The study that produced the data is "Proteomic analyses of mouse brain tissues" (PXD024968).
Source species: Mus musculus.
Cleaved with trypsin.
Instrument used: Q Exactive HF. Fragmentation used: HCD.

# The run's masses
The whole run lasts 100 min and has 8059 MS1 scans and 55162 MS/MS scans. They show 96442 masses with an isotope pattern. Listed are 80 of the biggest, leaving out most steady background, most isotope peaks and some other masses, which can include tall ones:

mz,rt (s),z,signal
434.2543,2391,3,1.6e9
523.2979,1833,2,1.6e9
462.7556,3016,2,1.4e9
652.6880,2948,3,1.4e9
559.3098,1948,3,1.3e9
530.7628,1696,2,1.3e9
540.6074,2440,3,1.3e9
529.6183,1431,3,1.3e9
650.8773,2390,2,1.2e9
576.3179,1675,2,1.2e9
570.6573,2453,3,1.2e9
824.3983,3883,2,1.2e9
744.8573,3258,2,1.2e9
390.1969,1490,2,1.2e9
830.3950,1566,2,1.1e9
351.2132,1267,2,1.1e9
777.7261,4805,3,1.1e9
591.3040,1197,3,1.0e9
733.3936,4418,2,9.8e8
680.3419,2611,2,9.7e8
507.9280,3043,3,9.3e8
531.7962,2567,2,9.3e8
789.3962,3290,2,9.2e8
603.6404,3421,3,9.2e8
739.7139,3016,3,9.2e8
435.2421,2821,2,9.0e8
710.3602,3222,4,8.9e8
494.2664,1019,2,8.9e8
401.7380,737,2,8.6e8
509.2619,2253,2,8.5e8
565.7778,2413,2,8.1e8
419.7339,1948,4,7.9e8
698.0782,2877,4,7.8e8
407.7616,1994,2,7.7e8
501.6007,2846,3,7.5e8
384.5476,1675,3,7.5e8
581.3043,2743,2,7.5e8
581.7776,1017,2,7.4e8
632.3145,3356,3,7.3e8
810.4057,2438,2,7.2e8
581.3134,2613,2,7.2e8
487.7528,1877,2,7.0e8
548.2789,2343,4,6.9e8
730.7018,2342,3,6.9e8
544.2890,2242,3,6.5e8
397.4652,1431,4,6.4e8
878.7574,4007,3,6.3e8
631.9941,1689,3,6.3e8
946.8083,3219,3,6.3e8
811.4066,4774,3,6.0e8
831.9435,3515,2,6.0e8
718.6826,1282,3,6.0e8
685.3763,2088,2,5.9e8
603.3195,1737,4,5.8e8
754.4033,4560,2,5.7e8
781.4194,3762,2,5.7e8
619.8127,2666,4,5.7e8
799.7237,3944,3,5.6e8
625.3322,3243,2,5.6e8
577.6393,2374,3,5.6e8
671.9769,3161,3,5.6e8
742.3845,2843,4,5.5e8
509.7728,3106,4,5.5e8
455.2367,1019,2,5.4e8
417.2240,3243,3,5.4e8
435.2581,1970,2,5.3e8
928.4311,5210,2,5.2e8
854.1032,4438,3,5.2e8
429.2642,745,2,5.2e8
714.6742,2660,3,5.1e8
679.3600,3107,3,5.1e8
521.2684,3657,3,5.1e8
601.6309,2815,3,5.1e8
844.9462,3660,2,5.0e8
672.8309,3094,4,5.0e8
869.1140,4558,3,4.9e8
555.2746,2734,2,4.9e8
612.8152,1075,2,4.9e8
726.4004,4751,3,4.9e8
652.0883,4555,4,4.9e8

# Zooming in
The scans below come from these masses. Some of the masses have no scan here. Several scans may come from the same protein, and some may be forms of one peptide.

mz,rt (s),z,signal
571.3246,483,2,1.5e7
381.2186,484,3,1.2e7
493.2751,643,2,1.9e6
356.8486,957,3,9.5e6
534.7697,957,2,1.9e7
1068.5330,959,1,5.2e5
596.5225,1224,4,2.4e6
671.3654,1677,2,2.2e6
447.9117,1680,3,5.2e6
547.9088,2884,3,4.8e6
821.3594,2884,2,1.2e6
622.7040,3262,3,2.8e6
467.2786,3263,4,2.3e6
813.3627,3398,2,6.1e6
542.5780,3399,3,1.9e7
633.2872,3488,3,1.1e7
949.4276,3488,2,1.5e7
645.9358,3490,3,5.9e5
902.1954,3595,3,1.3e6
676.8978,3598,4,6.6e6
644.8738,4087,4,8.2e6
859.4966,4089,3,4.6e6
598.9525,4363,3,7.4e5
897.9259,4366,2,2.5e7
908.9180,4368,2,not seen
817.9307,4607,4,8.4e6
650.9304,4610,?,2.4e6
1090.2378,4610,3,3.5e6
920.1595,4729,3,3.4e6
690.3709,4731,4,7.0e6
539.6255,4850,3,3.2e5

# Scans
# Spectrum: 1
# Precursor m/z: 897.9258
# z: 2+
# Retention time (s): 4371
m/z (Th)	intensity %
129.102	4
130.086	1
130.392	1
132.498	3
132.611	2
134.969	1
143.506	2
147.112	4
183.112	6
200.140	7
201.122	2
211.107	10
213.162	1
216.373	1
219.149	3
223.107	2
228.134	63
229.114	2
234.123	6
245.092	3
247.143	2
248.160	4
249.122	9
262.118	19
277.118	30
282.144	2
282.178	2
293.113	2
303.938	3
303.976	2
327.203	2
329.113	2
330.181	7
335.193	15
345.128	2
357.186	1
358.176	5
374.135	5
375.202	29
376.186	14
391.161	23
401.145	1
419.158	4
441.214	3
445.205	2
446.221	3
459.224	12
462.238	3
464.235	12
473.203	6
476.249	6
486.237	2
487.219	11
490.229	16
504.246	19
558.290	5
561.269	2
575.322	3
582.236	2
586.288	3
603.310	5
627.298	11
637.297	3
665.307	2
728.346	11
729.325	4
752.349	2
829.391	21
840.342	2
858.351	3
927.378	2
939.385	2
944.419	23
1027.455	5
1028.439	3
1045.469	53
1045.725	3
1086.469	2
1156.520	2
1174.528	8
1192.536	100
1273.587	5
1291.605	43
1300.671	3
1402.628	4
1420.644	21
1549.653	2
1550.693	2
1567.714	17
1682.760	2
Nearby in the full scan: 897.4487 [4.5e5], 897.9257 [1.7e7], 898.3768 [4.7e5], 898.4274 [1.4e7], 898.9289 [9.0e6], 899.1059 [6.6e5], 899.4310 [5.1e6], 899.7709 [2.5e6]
Fragment assignments: 147.112: y1, 248.160: y2, 335.193: y3, 464.235: y4, 627.298: y5, 728.346: y6, 829.391: y7, 944.419: y8, 1045.469: y9, 1192.536: y10, 1291.605: y11, 1420.644: y12, 1567.714: y13, 228.134: b2, 375.202: b3, 504.246: b4, 603.310: b5, 129.102: y1-H2O, 130.086: y1-NH3, 446.221: y4-H2O, 1027.455: y9-H2O, 1028.439: y9-NH3, 1174.528: y10-H2O, 1273.587: y11-H2O, 637.297: y11-H2O(2+), 1402.628: y12-H2O, 1550.693: y13-NH3, 211.107: b2-NH3, 358.176: b3-NH3, 486.237: b4-H2O, 487.219: b4-NH3, 586.288: b5-NH3, 200.140: a2, 476.249: a4, 575.322: a5, 219.149: internal-VF-CO, 234.123: internal-NF-CO, 247.143: internal-VF, 249.122: internal-FT, 262.118: internal-NF, 277.118: internal-FE, 293.113: internal-YE, 376.186: internal-FEV, 391.161: internal-NFE, 490.229: internal-NFEV
Call: INFEVFTDTTYESTK (firm)

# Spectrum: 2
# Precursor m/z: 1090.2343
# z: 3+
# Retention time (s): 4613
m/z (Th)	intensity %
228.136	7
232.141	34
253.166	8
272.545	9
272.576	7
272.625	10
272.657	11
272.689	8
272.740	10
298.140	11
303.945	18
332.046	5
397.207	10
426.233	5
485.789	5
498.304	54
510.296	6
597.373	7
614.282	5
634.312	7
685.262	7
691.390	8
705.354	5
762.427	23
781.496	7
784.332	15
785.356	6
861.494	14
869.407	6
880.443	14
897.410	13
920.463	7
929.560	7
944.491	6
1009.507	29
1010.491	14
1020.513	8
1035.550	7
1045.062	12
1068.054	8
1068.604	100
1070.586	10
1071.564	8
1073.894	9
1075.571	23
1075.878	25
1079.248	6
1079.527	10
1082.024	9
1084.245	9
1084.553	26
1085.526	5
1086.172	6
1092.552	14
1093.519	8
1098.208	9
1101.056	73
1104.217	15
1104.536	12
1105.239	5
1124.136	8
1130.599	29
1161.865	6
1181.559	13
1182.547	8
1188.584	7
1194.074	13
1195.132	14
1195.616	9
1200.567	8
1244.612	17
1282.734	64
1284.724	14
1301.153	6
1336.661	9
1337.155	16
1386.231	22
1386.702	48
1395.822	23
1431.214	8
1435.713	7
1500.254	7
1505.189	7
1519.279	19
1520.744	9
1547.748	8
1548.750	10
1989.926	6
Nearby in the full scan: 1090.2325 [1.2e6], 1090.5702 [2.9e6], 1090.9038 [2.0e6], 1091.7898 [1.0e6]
Fragment assignments: 232.141: y2, 634.312: y6, 880.443: y8, 1009.507: y9, 1181.559: y11, 1101.056: y20(2+), 1194.074: y22(2+), 1244.612: y23(2+), 1301.153: y24(2+), 1336.661: y25(2+), 1386.231: y26(2+), 1500.254: y28(2+), 498.304: b4, 597.373: b5, 781.496: b7, 1068.604: b10, 1130.599: b21(2+), 1195.132: b22(2+), 1519.279: b28(2+), 1092.552: y20-NH3(2+), 253.166: b2-NH3, 1084.245: precursor-H2O(3+), 1084.553: precursor-NH3(3+), 1337.155: y25(2+) 13C
Call: LRLDVAITGEPPPTATWLRGDEVFTATEGR (good)

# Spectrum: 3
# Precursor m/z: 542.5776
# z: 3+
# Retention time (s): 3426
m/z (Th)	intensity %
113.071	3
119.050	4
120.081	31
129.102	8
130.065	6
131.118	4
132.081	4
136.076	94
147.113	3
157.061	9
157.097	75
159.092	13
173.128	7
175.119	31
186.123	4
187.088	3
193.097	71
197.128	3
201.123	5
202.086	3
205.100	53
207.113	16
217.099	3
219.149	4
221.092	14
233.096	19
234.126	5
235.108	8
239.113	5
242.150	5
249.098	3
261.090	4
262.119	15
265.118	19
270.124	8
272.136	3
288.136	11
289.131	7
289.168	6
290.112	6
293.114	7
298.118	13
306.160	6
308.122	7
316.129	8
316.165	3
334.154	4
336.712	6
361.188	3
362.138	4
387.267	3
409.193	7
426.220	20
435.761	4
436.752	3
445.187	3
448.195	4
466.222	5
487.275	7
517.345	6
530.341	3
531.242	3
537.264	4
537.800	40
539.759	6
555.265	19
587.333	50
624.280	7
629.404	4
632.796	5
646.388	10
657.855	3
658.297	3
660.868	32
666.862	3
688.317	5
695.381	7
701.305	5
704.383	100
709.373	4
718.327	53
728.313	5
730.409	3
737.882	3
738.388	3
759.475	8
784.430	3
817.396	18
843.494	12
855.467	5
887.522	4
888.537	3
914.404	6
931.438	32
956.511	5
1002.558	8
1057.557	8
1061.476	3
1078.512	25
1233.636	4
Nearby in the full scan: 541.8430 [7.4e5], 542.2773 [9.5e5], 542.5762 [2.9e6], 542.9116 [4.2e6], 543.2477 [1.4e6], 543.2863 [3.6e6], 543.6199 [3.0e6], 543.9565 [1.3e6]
Fragment assignments: 175.119: y1, 426.220: y3, 555.265: y4, 718.327: y5, 817.396: y6, 931.438: y7, 466.222: y7(2+), 1078.512: y8, 539.759: y8(2+), 632.796: y9(2+), 233.096: b2, 362.138: b3, 272.136: y2-NH3, 409.193: y3-NH3, 701.305: y5-NH3, 914.404: y7-NH3, 1061.476: y8-NH3, 531.242: y8-NH3(2+), 624.280: y9-NH3(2+), 688.317: y10-H2O(2+), 205.100: a2, 361.188: internal-FNV, 448.195: internal-WFN, 120.081: F immonium, 136.076: Y immonium, 159.092: W immonium
Call: TMEWFNVYEHNR (firm)

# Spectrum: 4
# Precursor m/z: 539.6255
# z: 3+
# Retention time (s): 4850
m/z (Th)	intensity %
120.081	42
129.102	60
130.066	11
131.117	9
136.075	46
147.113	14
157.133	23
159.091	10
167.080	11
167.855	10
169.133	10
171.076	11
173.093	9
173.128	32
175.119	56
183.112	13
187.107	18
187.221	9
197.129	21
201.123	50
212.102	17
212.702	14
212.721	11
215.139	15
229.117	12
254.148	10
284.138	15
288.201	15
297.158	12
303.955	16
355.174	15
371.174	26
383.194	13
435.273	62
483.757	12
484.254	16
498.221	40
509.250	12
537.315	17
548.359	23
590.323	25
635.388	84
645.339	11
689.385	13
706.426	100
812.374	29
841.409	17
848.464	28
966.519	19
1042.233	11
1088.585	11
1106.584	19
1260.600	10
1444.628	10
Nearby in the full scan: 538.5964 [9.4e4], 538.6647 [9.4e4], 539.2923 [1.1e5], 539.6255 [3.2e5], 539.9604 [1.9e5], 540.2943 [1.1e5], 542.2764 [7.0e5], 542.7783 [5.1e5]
Fragment assignments: 175.119: y1, 288.201: y2, 435.273: y3, 548.359: y4, 635.388: y5, 706.426: y6, 1106.584: y10, 201.123: b2, 812.374: b8, 1088.585: y10-H2O, 183.112: b2-H2O, 297.158: b3-H2O, 173.128: a2, 169.133: internal-PV-CO, 197.129: internal-PV, 212.102: internal-NP, 254.148: internal-PVG, 383.194: internal-PVGE, 498.221: internal-PVGED, 120.081: F immonium
Call: VTNPVGEDVASIFLR (firm)

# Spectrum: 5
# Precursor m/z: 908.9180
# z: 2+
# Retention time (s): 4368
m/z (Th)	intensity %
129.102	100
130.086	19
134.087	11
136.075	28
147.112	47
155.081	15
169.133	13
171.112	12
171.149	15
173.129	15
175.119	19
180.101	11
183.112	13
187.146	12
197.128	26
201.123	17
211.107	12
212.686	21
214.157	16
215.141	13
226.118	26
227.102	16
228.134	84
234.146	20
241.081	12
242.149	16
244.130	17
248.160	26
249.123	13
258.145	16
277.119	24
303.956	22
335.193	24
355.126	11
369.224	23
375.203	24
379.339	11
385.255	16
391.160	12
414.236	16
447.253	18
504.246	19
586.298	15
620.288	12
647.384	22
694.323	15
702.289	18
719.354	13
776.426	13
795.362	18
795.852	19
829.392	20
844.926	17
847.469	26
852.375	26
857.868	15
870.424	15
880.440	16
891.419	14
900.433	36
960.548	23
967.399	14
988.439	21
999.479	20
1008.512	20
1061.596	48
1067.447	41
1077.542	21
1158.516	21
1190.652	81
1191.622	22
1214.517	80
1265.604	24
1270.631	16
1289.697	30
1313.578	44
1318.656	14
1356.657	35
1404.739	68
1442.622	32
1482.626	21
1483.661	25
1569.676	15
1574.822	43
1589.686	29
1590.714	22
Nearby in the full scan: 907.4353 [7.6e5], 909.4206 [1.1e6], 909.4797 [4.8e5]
Relative to scan 1, this peptide measures about 21.98 Da heavier. Shared peaks include scan 1's b2, b3, b4, y1, y2, y3 and y7. Shifted by that mass: scan 1's y9 to 1067.447, y10 to 1214.517, y11 to 1313.578, y12 to 1442.622, y13 to 1589.686.
Fragment assignments: 147.112: y1, 248.160: y2, 335.193: y3, 829.392: y7, 1067.447: y9, 1214.517: y10, 1313.578: y11, 1442.622: y12, 1589.686: y13, 795.362: y13(2+), 852.375: y14(2+), 228.134: b2, 375.203: b3, 504.246: b4, 988.439: b8, 1482.626: b12, 1569.676: b13, 129.102: y1-H2O, 130.086: y1-NH3, 211.107: b2-NH3, 586.298: b5-NH3, 391.160: internal-NFE, 136.075: Y immonium
Call: INFEVFTDTTYESTK, carrying a sodium ion in place of a proton (+21.982 Da) at an undetermined site (good)

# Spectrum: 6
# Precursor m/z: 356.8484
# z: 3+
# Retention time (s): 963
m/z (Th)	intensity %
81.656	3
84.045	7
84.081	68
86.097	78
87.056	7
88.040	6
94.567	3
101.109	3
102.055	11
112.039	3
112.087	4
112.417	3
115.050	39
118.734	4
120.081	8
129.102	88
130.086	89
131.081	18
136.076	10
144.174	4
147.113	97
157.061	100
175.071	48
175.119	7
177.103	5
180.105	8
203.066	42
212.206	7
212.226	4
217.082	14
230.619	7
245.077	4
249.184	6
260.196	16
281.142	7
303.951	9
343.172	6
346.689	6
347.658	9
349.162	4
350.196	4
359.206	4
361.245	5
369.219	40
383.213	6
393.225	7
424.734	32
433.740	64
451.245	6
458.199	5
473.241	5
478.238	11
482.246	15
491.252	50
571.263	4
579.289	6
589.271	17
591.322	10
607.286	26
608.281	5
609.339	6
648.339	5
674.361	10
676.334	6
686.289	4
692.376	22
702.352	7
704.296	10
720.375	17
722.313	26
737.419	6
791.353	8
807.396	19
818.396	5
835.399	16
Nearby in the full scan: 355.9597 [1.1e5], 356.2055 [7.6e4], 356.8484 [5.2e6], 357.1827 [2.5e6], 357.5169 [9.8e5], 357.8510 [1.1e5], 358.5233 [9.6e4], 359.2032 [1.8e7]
Fragment assignments: 147.113: y1, 260.196: y2, 361.245: y3, 369.219: y6(2+), 433.740: y7(2+), 491.252: y8(2+), 203.066: b2, 129.102: y1-H2O, 130.086: y1-NH3, 424.734: y7-H2O(2+), 482.246: y8-H2O(2+), 175.071: a2, 217.082: internal-DE-CO, 245.077: internal-DE, 343.172: internal-EGR, 458.199: internal-DEGR, 478.238: internal-GRYT, 84.045: E-H2O immonium, 84.081: K-NH3 immonium, 86.097: L/I immonium, 88.040: D immonium, 101.109: K immonium, 102.055: E immonium, 112.087: R-NH3 immonium, 136.076: Y immonium
Call: SDEGRYTIK (firm)

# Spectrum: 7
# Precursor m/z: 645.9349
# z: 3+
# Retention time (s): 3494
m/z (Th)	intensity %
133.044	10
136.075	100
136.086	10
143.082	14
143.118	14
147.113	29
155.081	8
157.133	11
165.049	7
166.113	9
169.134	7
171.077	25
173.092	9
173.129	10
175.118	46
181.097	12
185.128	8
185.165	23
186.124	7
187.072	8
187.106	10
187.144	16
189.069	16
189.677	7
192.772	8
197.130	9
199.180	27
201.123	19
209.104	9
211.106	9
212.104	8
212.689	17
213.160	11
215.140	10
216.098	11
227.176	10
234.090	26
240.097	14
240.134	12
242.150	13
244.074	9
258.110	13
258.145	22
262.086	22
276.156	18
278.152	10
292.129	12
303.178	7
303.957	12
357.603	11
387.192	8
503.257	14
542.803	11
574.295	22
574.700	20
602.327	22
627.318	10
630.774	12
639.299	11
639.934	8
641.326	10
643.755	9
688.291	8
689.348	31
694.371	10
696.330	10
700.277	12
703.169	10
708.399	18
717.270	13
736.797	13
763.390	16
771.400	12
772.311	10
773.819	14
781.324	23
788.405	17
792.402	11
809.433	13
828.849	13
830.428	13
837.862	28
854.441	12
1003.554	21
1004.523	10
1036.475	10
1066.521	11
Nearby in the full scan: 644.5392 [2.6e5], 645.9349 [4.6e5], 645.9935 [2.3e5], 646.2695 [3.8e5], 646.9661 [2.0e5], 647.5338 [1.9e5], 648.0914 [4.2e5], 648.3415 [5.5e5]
Fragment assignments: 147.113: y1, 276.156: y2, 689.348: y6, 630.774: y11(2+), 688.291: y12(2+), 781.324: y14(2+), 837.862: y15(2+), 262.086: b2, 258.145: y2-H2O, 736.797: y13-H2O(2+), 772.311: y14-H2O(2+), 244.074: b2-H2O, 133.044: a1, 234.090: a2, 639.934: precursor-H2O(3+), 258.110: internal-DAA, 136.075: Y immonium
Call: C(cam)TLADDAAYEVAVQDEK with a calcium ion in place of two protons (+37.947 Da); the site is not settled (good)

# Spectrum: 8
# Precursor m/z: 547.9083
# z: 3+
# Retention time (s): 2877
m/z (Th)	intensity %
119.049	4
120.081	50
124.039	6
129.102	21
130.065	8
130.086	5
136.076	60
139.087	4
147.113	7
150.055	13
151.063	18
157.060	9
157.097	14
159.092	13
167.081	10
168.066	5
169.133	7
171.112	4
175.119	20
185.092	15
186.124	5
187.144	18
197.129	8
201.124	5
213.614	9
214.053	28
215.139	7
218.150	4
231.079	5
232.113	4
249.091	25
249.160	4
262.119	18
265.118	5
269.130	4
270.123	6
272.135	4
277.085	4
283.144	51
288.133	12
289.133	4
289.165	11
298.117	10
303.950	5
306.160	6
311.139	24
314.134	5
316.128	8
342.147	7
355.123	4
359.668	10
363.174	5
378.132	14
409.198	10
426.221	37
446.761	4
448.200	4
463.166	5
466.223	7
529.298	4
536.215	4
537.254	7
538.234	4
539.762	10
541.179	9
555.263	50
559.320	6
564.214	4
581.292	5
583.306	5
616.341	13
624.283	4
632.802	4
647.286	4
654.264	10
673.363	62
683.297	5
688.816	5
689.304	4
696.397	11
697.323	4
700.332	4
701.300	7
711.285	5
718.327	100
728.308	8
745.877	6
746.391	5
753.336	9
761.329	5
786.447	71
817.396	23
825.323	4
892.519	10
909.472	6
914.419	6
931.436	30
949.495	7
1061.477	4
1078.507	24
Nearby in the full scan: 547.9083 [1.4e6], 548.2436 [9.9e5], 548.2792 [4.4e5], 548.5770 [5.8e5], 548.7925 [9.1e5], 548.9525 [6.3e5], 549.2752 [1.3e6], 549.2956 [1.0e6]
Compared with scan 3, the neutral mass is about 15.99 Da heavier. Shared peaks include that scan's y4, y5, y6, y7, y7(2+), y8, y8(2+) and y9(2+). Moved by the same mass: scan 3's b2 to 249.091, b3 to 378.132.
Fragment assignments: 175.119: y1, 289.165: y2, 426.221: y3, 213.614: y3(2+), 555.263: y4, 718.327: y5, 359.668: y5(2+), 817.396: y6, 409.198: y6(2+), 931.436: y7, 466.223: y7(2+), 1078.507: y8, 539.762: y8(2+), 632.802: y9(2+), 697.323: y10(2+), 249.091: b2, 378.132: b3, 564.214: b4, 711.285: b5, 825.323: b6, 272.135: y2-NH3, 537.254: y4-H2O, 538.234: y4-NH3, 269.130: y4-H2O(2+), 701.300: y5-NH3, 914.419: y7-NH3, 1061.477: y8-NH3, 624.283: y9-NH3(2+), 185.092: b2-CH4SO, 231.079: b2-H2O, 314.134: b3-CH4SO, 647.286: b5-CH4SO, 761.329: b6-CH4SO, 536.215: a4, 262.119: internal-FN, 277.085: internal-M(ox)E, 288.133: internal-EW-CO, 298.117: internal-EW-H2O, 316.128: internal-EW, 448.200: internal-WFN, 463.166: internal-M(ox)EW, 120.081: F immonium, 136.076: Y immonium, 159.092: W immonium
Call: TM(ox)EWFNVYEHNR (firm)

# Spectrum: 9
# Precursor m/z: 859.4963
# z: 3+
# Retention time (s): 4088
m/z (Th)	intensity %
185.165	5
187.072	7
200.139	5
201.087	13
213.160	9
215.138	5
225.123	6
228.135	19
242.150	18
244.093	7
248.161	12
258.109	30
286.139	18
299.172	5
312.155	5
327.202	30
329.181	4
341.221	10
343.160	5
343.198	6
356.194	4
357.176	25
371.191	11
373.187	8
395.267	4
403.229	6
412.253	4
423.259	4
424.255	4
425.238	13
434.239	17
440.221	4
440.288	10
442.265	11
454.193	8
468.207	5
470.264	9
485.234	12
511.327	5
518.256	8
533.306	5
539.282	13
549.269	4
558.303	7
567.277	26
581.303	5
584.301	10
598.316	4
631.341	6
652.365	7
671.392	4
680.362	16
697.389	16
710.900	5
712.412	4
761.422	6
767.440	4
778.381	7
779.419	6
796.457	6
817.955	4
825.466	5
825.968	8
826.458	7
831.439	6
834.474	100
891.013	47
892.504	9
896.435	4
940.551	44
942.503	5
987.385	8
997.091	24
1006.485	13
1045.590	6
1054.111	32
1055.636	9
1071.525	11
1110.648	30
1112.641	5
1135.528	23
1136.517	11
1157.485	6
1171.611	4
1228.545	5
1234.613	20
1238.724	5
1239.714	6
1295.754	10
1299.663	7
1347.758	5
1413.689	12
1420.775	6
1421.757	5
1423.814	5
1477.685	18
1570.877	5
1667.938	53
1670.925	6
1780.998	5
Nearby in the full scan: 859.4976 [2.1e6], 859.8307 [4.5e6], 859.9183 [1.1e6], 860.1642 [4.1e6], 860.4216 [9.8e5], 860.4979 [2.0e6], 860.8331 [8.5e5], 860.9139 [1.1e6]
Fragment assignments: 248.161: y2, 434.239: y3, 533.306: y4, 1110.648: y9, 1238.724: y10, 1295.754: y11, 1423.814: y12, 712.412: y12(2+), 1570.877: y13, 1667.938: y14, 834.474: y14(2+), 1780.998: y15, 891.013: y15(2+), 940.551: y16(2+), 997.091: y17(2+), 1054.111: y18(2+), 286.139: b3, 357.176: b4, 470.264: b5, 584.301: b6, 697.389: b7, 796.457: b8, 825.466: y14-H2O(2+), 825.968: y14-NH3(2+), 1045.590: y18-NH3(2+), 567.277: b6-NH3, 680.362: b7-NH3, 779.419: b8-NH3, 892.504: b9-NH3, 329.181: a4, 442.265: a5, 185.165: internal-LV-CO, 187.072: internal-GE, 200.139: internal-LN-CO, 201.087: internal-EA, 213.160: internal-LV, 228.135: internal-LN, 258.109: internal-GEA, 299.172: internal-ALN, 327.202: internal-NLV, 341.221: internal-LNL, 371.191: internal-GEAL, 373.187: internal-PFQ, 412.253: internal-ALNL, 424.255: internal-PQVV, 440.288: internal-LNLV, 558.303: internal-PFQGK
Call: VGEALNLVIPFQGKPRPQVVWTK (firm)

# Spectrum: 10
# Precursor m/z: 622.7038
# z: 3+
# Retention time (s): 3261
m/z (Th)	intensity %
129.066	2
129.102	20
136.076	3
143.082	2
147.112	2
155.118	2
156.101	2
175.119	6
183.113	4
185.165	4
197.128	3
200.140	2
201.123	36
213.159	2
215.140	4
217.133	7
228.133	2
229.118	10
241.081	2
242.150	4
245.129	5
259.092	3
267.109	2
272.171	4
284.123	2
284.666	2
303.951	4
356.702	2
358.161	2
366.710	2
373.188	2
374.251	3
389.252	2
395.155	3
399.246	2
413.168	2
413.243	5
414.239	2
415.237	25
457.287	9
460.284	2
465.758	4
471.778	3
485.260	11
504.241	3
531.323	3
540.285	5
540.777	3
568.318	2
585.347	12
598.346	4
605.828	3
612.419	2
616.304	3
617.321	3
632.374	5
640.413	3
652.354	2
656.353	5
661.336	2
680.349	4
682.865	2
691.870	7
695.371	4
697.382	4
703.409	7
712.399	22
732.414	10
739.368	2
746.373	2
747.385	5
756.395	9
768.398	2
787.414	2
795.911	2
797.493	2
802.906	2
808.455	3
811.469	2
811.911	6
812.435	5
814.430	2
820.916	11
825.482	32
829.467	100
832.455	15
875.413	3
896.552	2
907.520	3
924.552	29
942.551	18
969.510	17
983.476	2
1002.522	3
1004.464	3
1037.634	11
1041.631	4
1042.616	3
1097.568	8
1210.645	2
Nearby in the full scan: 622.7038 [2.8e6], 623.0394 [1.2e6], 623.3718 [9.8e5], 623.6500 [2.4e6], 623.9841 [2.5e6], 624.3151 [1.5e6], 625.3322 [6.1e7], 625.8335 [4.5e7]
Fragment assignments: 175.119: y1, 272.171: y2, 457.287: y4, 585.347: y5, 732.414: y6, 366.710: y6(2+), 829.467: y7, 415.237: y7(2+), 942.551: y8, 471.778: y8(2+), 712.399: b7, 356.702: b7(2+), 825.482: b8, 413.243: b8(2+), 924.552: b9, 1037.634: b10, 568.318: y5-NH3, 284.666: y5-NH3(2+), 812.435: y7-NH3, 695.371: b7-NH3, 808.455: b8-NH3, 907.520: b9-NH3, 632.374: b12-H2O(2+), 896.552: a9, 185.165: internal-LV-CO, 200.140: internal-LN-CO, 213.159: internal-LV, 217.133: internal-PF-CO, 228.133: internal-LN, 245.129: internal-PF, 373.188: internal-PFQ
Call: KVGEALNLVIPFQGKPR (firm)

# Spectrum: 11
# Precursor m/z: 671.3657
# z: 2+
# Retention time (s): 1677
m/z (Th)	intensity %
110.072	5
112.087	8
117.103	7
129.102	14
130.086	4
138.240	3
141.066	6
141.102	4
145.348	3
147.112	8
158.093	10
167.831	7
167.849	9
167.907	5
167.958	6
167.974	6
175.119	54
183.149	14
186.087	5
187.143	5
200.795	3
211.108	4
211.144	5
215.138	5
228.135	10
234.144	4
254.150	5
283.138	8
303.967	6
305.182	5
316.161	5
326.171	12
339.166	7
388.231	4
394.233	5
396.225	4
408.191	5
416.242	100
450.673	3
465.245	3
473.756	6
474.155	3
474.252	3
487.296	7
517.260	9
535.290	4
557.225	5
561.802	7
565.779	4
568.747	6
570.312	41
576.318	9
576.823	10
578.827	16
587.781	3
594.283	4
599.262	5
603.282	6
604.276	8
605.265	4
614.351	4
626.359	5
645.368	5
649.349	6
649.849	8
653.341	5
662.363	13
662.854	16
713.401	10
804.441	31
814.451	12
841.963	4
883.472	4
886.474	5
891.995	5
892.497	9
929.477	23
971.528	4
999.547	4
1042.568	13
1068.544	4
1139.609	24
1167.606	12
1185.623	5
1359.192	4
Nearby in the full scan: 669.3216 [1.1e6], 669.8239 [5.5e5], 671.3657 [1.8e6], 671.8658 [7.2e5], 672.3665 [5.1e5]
Fragment assignments: 175.119: y1, 388.231: y3, 487.296: y4, 416.242: y7(2+), 473.756: y8(2+), 578.827: y10(2+), 614.351: y11(2+), 186.087: b3, 283.138: b4, 396.225: b5, 1068.544: b11, 1167.606: b12, 713.401: y6-NH3, 814.451: y7-NH3, 929.477: y8-NH3, 465.245: y8-NH3(2+), 1042.568: y9-NH3, 1139.609: y10-NH3, 570.312: y10-NH3(2+), 594.283: b7-H2O, 158.093: a3, 662.363: precursor-H2O(2+), 662.854: precursor-NH3(2+), 183.149: internal-PL-CO, 211.144: internal-PL, 326.171: internal-PLD, 112.087: R-NH3 immonium
Call: GGAPLDTSRVNVR (firm)

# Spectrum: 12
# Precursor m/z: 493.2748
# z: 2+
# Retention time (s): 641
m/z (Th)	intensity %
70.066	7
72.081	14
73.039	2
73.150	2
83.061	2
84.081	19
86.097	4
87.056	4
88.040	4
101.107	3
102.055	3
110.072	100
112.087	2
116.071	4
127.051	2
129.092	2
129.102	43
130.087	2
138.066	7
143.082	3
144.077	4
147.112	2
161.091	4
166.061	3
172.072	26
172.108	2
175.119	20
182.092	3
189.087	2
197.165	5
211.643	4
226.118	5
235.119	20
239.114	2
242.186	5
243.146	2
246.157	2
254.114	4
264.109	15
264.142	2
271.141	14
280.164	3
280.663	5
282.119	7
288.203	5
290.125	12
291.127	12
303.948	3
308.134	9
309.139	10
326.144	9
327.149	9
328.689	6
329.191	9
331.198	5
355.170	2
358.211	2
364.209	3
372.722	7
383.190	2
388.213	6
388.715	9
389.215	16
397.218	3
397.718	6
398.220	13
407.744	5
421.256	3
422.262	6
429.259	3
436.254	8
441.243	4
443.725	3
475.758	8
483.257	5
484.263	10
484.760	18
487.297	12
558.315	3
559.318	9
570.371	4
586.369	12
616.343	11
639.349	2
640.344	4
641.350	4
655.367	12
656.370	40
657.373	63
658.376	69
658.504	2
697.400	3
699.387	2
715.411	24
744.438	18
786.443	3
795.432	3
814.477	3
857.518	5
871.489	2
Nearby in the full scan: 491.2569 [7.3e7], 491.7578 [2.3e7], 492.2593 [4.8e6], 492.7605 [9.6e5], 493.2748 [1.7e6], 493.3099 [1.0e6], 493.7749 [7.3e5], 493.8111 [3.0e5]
Fragment assignments: 147.112: y1, 331.198: y3, 487.297: y4, 586.369: y5, 715.411: y6, 358.211: y6(2+), 814.477: y7, 407.744: y7(2+), 871.489: y8, 436.254: y8(2+), 172.072: b2, 271.141: b3, 129.102: y1-H2O, 130.087: y1-NH3, 697.400: y6-H2O, 254.114: b3-NH3, 87.056: a1, 144.077: a2, 243.146: a3, 484.760: precursor-NH3(2+), 70.066: P immonium, 72.081: V immonium, 84.081: K-NH3 immonium, 101.107: K immonium, 102.055: E immonium, 112.087: R-NH3 immonium
Call: NGVEVRPSK (firm)

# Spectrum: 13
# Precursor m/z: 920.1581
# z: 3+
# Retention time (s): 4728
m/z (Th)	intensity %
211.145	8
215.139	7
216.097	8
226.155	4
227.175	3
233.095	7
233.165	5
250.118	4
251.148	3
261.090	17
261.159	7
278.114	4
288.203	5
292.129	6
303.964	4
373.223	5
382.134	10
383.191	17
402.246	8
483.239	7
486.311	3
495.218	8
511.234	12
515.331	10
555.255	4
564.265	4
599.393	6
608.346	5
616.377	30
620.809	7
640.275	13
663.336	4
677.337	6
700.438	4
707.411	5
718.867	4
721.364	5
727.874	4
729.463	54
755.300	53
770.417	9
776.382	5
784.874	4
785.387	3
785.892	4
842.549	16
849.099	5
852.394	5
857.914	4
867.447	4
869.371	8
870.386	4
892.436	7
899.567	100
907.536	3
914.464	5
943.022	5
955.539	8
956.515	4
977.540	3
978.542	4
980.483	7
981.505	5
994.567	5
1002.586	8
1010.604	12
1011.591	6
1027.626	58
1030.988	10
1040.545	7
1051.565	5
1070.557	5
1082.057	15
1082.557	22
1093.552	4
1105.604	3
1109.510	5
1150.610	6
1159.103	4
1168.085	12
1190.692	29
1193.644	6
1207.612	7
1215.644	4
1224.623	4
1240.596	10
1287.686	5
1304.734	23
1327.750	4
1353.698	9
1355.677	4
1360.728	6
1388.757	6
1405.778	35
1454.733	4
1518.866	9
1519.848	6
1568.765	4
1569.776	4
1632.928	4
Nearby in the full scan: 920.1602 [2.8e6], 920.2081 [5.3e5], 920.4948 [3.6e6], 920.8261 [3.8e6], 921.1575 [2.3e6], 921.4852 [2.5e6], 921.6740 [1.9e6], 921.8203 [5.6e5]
Fragment assignments: 288.203: y2, 402.246: y3, 515.331: y4, 616.377: y5, 729.463: y6, 842.549: y7, 899.567: y8, 1027.626: y9, 1190.692: y10, 1304.734: y11, 1405.778: y12, 1518.866: y13, 1002.586: y17(2+), 261.090: b2, 511.234: b4, 640.275: b5, 755.300: b6, 564.265: b9(2+), 1240.596: b10, 620.809: b10(2+), 1353.698: b11, 1454.733: b12, 727.874: b12(2+), 1568.765: b13, 1010.604: y9-NH3, 1388.757: y12-NH3, 1109.510: b9-H2O, 555.255: b9-H2O(2+), 718.867: b12-H2O(2+), 776.382: b13-NH3(2+), 857.914: b14-NH3(2+), 233.095: a2, 483.239: a4, 216.097: internal-TN, 226.155: internal-PK, 227.175: internal-LI, 233.165: internal-FL-CO, 250.118: internal-NY-CO, 251.148: internal-IH, 261.159: internal-FL, 278.114: internal-NY, 292.129: internal-YQ, 373.223: internal-PKF, 382.134: internal-HED, 486.311: internal-PKFL, 495.218: internal-IHED, 599.393: internal-PKFLI, 700.438: internal-PKFLIT, 1569.776: b13 13C
Call: MEIHEDPKFLITNYQGILTLNIR (firm)
Likely interfering peptide: LTPIGDPTMVVEWLHDGKPLEAANR (3+, m/z 920.48): 215.139: b2, 770.417: y7, 955.539: y9, 1070.557: y10, 1207.612: y11

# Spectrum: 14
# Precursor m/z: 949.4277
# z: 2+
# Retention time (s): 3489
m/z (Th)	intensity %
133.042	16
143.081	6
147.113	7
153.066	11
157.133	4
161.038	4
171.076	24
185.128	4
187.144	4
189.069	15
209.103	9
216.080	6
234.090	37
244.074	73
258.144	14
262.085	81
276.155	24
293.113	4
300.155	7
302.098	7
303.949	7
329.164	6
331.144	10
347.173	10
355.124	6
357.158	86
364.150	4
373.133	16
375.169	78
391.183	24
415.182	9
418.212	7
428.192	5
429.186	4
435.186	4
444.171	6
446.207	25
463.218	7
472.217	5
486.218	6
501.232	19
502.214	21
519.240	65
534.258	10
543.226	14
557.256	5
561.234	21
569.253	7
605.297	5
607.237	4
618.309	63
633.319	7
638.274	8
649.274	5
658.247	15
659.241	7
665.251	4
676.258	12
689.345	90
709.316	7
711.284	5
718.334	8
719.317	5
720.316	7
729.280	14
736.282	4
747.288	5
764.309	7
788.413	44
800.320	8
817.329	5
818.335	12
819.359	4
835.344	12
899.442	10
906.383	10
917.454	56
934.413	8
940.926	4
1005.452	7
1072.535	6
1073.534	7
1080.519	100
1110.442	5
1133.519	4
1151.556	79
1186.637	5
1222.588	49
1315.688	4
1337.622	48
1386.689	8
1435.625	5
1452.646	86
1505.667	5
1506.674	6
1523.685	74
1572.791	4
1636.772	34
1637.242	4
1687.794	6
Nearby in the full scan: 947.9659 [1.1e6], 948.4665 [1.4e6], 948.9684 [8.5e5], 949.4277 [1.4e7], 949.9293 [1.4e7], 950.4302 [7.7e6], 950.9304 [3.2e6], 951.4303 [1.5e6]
Compared with scan 7, this peptide measures about 37.94 Da lighter. Recurring here: scan 7's b2, y1, y2 and y6.
Fragment assignments: 147.113: y1, 276.155: y2, 391.183: y3, 519.240: y4, 618.309: y5, 689.345: y6, 788.413: y7, 917.454: y8, 1080.519: y9, 1151.556: y10, 1222.588: y11, 1337.622: y12, 1452.646: y13, 1523.685: y14, 1636.772: y15, 262.085: b2, 375.169: b3, 446.207: b4, 561.234: b5, 676.258: b6, 747.288: b7, 818.335: b8, 1110.442: b10, 258.144: y2-H2O, 501.232: y4-H2O, 502.214: y4-NH3, 899.442: y8-H2O, 1435.625: y13-NH3, 1505.667: y14-H2O, 244.074: b2-H2O, 357.158: b3-H2O, 428.192: b4-H2O, 543.226: b5-H2O, 658.247: b6-H2O, 729.280: b7-H2O, 800.320: b8-H2O, 133.042: a1, 234.090: a2, 347.173: a3, 418.212: a4, 143.081: internal-AA, 157.133: internal-LA-CO, 185.128: internal-LA, 293.113: internal-YE, 300.155: internal-LAD, 302.098: internal-ADD, 355.124: internal-QDE-H2O, 364.150: internal-AYE, 373.133: internal-QDE, 415.182: internal-LADD, 435.186: internal-AAYE, 463.218: internal-AYEV, 1506.674: y14-H2O 13C
Call: C(cam)TLADDAAYEVAVQDEK (firm)

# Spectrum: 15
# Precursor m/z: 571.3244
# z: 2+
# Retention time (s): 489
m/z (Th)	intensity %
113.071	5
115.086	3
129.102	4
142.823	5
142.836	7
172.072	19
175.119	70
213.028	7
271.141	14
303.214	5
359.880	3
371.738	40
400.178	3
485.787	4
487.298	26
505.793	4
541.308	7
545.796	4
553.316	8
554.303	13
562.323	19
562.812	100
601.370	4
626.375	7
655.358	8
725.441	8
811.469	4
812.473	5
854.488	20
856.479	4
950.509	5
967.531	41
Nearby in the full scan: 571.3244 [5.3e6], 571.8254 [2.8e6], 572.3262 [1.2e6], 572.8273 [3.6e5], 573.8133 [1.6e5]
Relative to scan 12, the neutral mass is about 156.10 Da heavier. Shared peaks include scan 12's b2 and b3. Moved by the same mass: that scan's y1 to 303.214 (y2 here), y3 to 487.298 (y4 here).
Fragment assignments: 175.119: y1, 303.214: y2, 487.298: y4, 371.738: y6(2+), 172.072: b2, 271.141: b3, 400.178: b4, 655.358: b6, 967.531: b9, 626.375: y5-NH3, 725.441: y6-NH3, 854.488: y7-NH3, 505.793: y9-NH3(2+), 950.509: b9-NH3, 562.323: precursor-H2O(2+), 562.812: precursor-NH3(2+)
Call: NGVEVRPSKR (firm)

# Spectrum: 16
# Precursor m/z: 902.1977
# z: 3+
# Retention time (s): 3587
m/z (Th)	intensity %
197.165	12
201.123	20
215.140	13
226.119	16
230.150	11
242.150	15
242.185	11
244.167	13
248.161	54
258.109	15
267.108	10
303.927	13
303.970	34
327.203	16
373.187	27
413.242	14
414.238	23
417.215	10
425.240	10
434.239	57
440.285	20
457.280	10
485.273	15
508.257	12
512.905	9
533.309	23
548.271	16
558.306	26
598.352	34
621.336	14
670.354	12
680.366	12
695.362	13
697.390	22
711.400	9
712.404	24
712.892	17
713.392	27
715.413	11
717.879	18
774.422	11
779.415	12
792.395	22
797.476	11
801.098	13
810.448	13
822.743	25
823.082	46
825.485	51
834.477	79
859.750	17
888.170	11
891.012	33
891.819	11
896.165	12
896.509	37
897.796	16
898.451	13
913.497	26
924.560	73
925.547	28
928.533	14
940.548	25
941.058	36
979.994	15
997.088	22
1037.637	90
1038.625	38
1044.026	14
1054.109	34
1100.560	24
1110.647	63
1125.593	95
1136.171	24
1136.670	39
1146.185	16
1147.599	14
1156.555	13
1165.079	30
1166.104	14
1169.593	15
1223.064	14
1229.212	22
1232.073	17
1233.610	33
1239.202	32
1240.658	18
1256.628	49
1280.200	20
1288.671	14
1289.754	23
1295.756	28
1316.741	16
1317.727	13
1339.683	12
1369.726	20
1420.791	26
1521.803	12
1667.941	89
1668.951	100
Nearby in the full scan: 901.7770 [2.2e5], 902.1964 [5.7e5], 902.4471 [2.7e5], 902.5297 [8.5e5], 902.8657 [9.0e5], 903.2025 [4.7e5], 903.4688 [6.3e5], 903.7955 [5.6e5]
Compared with scan 9, the neutral mass is about 128.10 Da heavier. The peaks in common include scan 9's y9, y11, y14, y14(2+), y15(2+), y16(2+), y17(2+) and y18(2+). Shifted by that mass: scan 9's b3 to 414.238 (b4 here), b4 to 485.273 (b5 here), b6 to 712.404 (b7 here), b7 to 825.485 (b8 here), b8 to 924.560 (b9 here).
Fragment assignments: 248.161: y2, 434.239: y3, 533.309: y4, 1110.647: y9, 1295.756: y11, 1667.941: y14, 834.477: y14(2+), 891.012: y15(2+), 940.548: y16(2+), 997.088: y17(2+), 1054.109: y18(2+), 1146.185: y20(2+), 1239.202: y22(2+), 414.238: b4, 485.273: b5, 598.352: b6, 712.404: b7, 825.485: b8, 413.242: b8(2+), 924.560: b9, 1037.637: b10, 1136.171: b21(2+), 1229.212: b22(2+), 230.150: y2-H2O, 417.215: y3-NH3, 695.362: b7-NH3, 457.280: a5, 896.509: precursor-NH3(3+), 258.109: internal-GEA, 327.203: internal-NLV, 373.187: internal-PFQ, 440.285: internal-LNLV, 558.306: internal-PFQGK, 941.058: y16(2+) 13C, 1136.670: b21(2+) 13C, 1668.951: y14 13C
Call: KVGEALNLVIPFQGKPRPQVVWTK (firm)

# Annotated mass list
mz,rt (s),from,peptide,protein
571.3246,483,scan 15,NGVEVRPSKR,Mybpc2
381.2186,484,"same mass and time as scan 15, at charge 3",NGVEVRPSKR,Mybpc2
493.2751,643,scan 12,NGVEVRPSK,Mybpc2
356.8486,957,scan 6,SDEGRYTIK,Mybpc2
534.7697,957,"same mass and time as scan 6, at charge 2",SDEGRYTIK,Mybpc2
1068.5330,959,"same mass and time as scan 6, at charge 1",SDEGRYTIK,Mybpc2
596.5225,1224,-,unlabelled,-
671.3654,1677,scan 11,GGAPLDTSRVNVR,Mybpc2
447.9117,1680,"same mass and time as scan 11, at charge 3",GGAPLDTSRVNVR,Mybpc2
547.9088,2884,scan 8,TM(ox)EWFNVYEHNR,Mybpc2
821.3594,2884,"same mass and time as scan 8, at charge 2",TM(ox)EWFNVYEHNR,Mybpc2
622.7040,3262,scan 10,KVGEALNLVIPFQGKPR,Mybpc2
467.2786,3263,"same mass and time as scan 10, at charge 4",KVGEALNLVIPFQGKPR,Mybpc2
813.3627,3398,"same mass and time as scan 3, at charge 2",TMEWFNVYEHNR,Mybpc2
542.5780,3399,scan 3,TMEWFNVYEHNR,Mybpc2
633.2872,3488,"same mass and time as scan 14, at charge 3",C(cam)TLADDAAYEVAVQDEK,Mybpc2
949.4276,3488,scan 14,C(cam)TLADDAAYEVAVQDEK,Mybpc2
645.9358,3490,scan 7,"C(cam)TLADDAAYEVAVQDEK and a calcium ion in place of two protons (+37.947 Da), position not fixed by the fragments",Mybpc2
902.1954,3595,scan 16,KVGEALNLVIPFQGKPRPQVVWTK,Mybpc2
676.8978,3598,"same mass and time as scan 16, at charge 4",KVGEALNLVIPFQGKPRPQVVWTK,Mybpc2
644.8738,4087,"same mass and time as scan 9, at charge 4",VGEALNLVIPFQGKPRPQVVWTK,Mybpc2
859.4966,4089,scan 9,VGEALNLVIPFQGKPRPQVVWTK,Mybpc2
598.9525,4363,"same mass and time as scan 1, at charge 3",INFEVFTDTTYESTK,Mybpc2
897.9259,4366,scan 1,INFEVFTDTTYESTK,Mybpc2
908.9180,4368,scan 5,"INFEVFTDTTYESTK plus a sodium ion in place of a proton (+21.982 Da), site not determined",Mybpc2
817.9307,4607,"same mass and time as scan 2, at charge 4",LRLDVAITGEPPPTATWLRGDEVFTATEGR,Mybpc2
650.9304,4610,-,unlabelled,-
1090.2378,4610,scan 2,LRLDVAITGEPPPTATWLRGDEVFTATEGR,Mybpc2
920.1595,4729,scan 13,MEIHEDPKFLITNYQGILTLNIR,Mybpc2
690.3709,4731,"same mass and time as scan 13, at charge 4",MEIHEDPKFLITNYQGILTLNIR,Mybpc2
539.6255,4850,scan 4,VTNPVGEDVASIFLR,Mybpc2

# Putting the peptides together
- Scans 1, 2, 3, 4, 5, 6, 7, 8, 9, 10, 11, 12, 13, 14, 15 and 16: 13 peptides of Myosin-binding protein C, fast-type (Mybpc2, Q5XKE0). These scans cover residues 313-329, 469-478, 557-586, 606-629, 683-697, 848-884, 971-982 and 1081-1103 of its 1136 residues.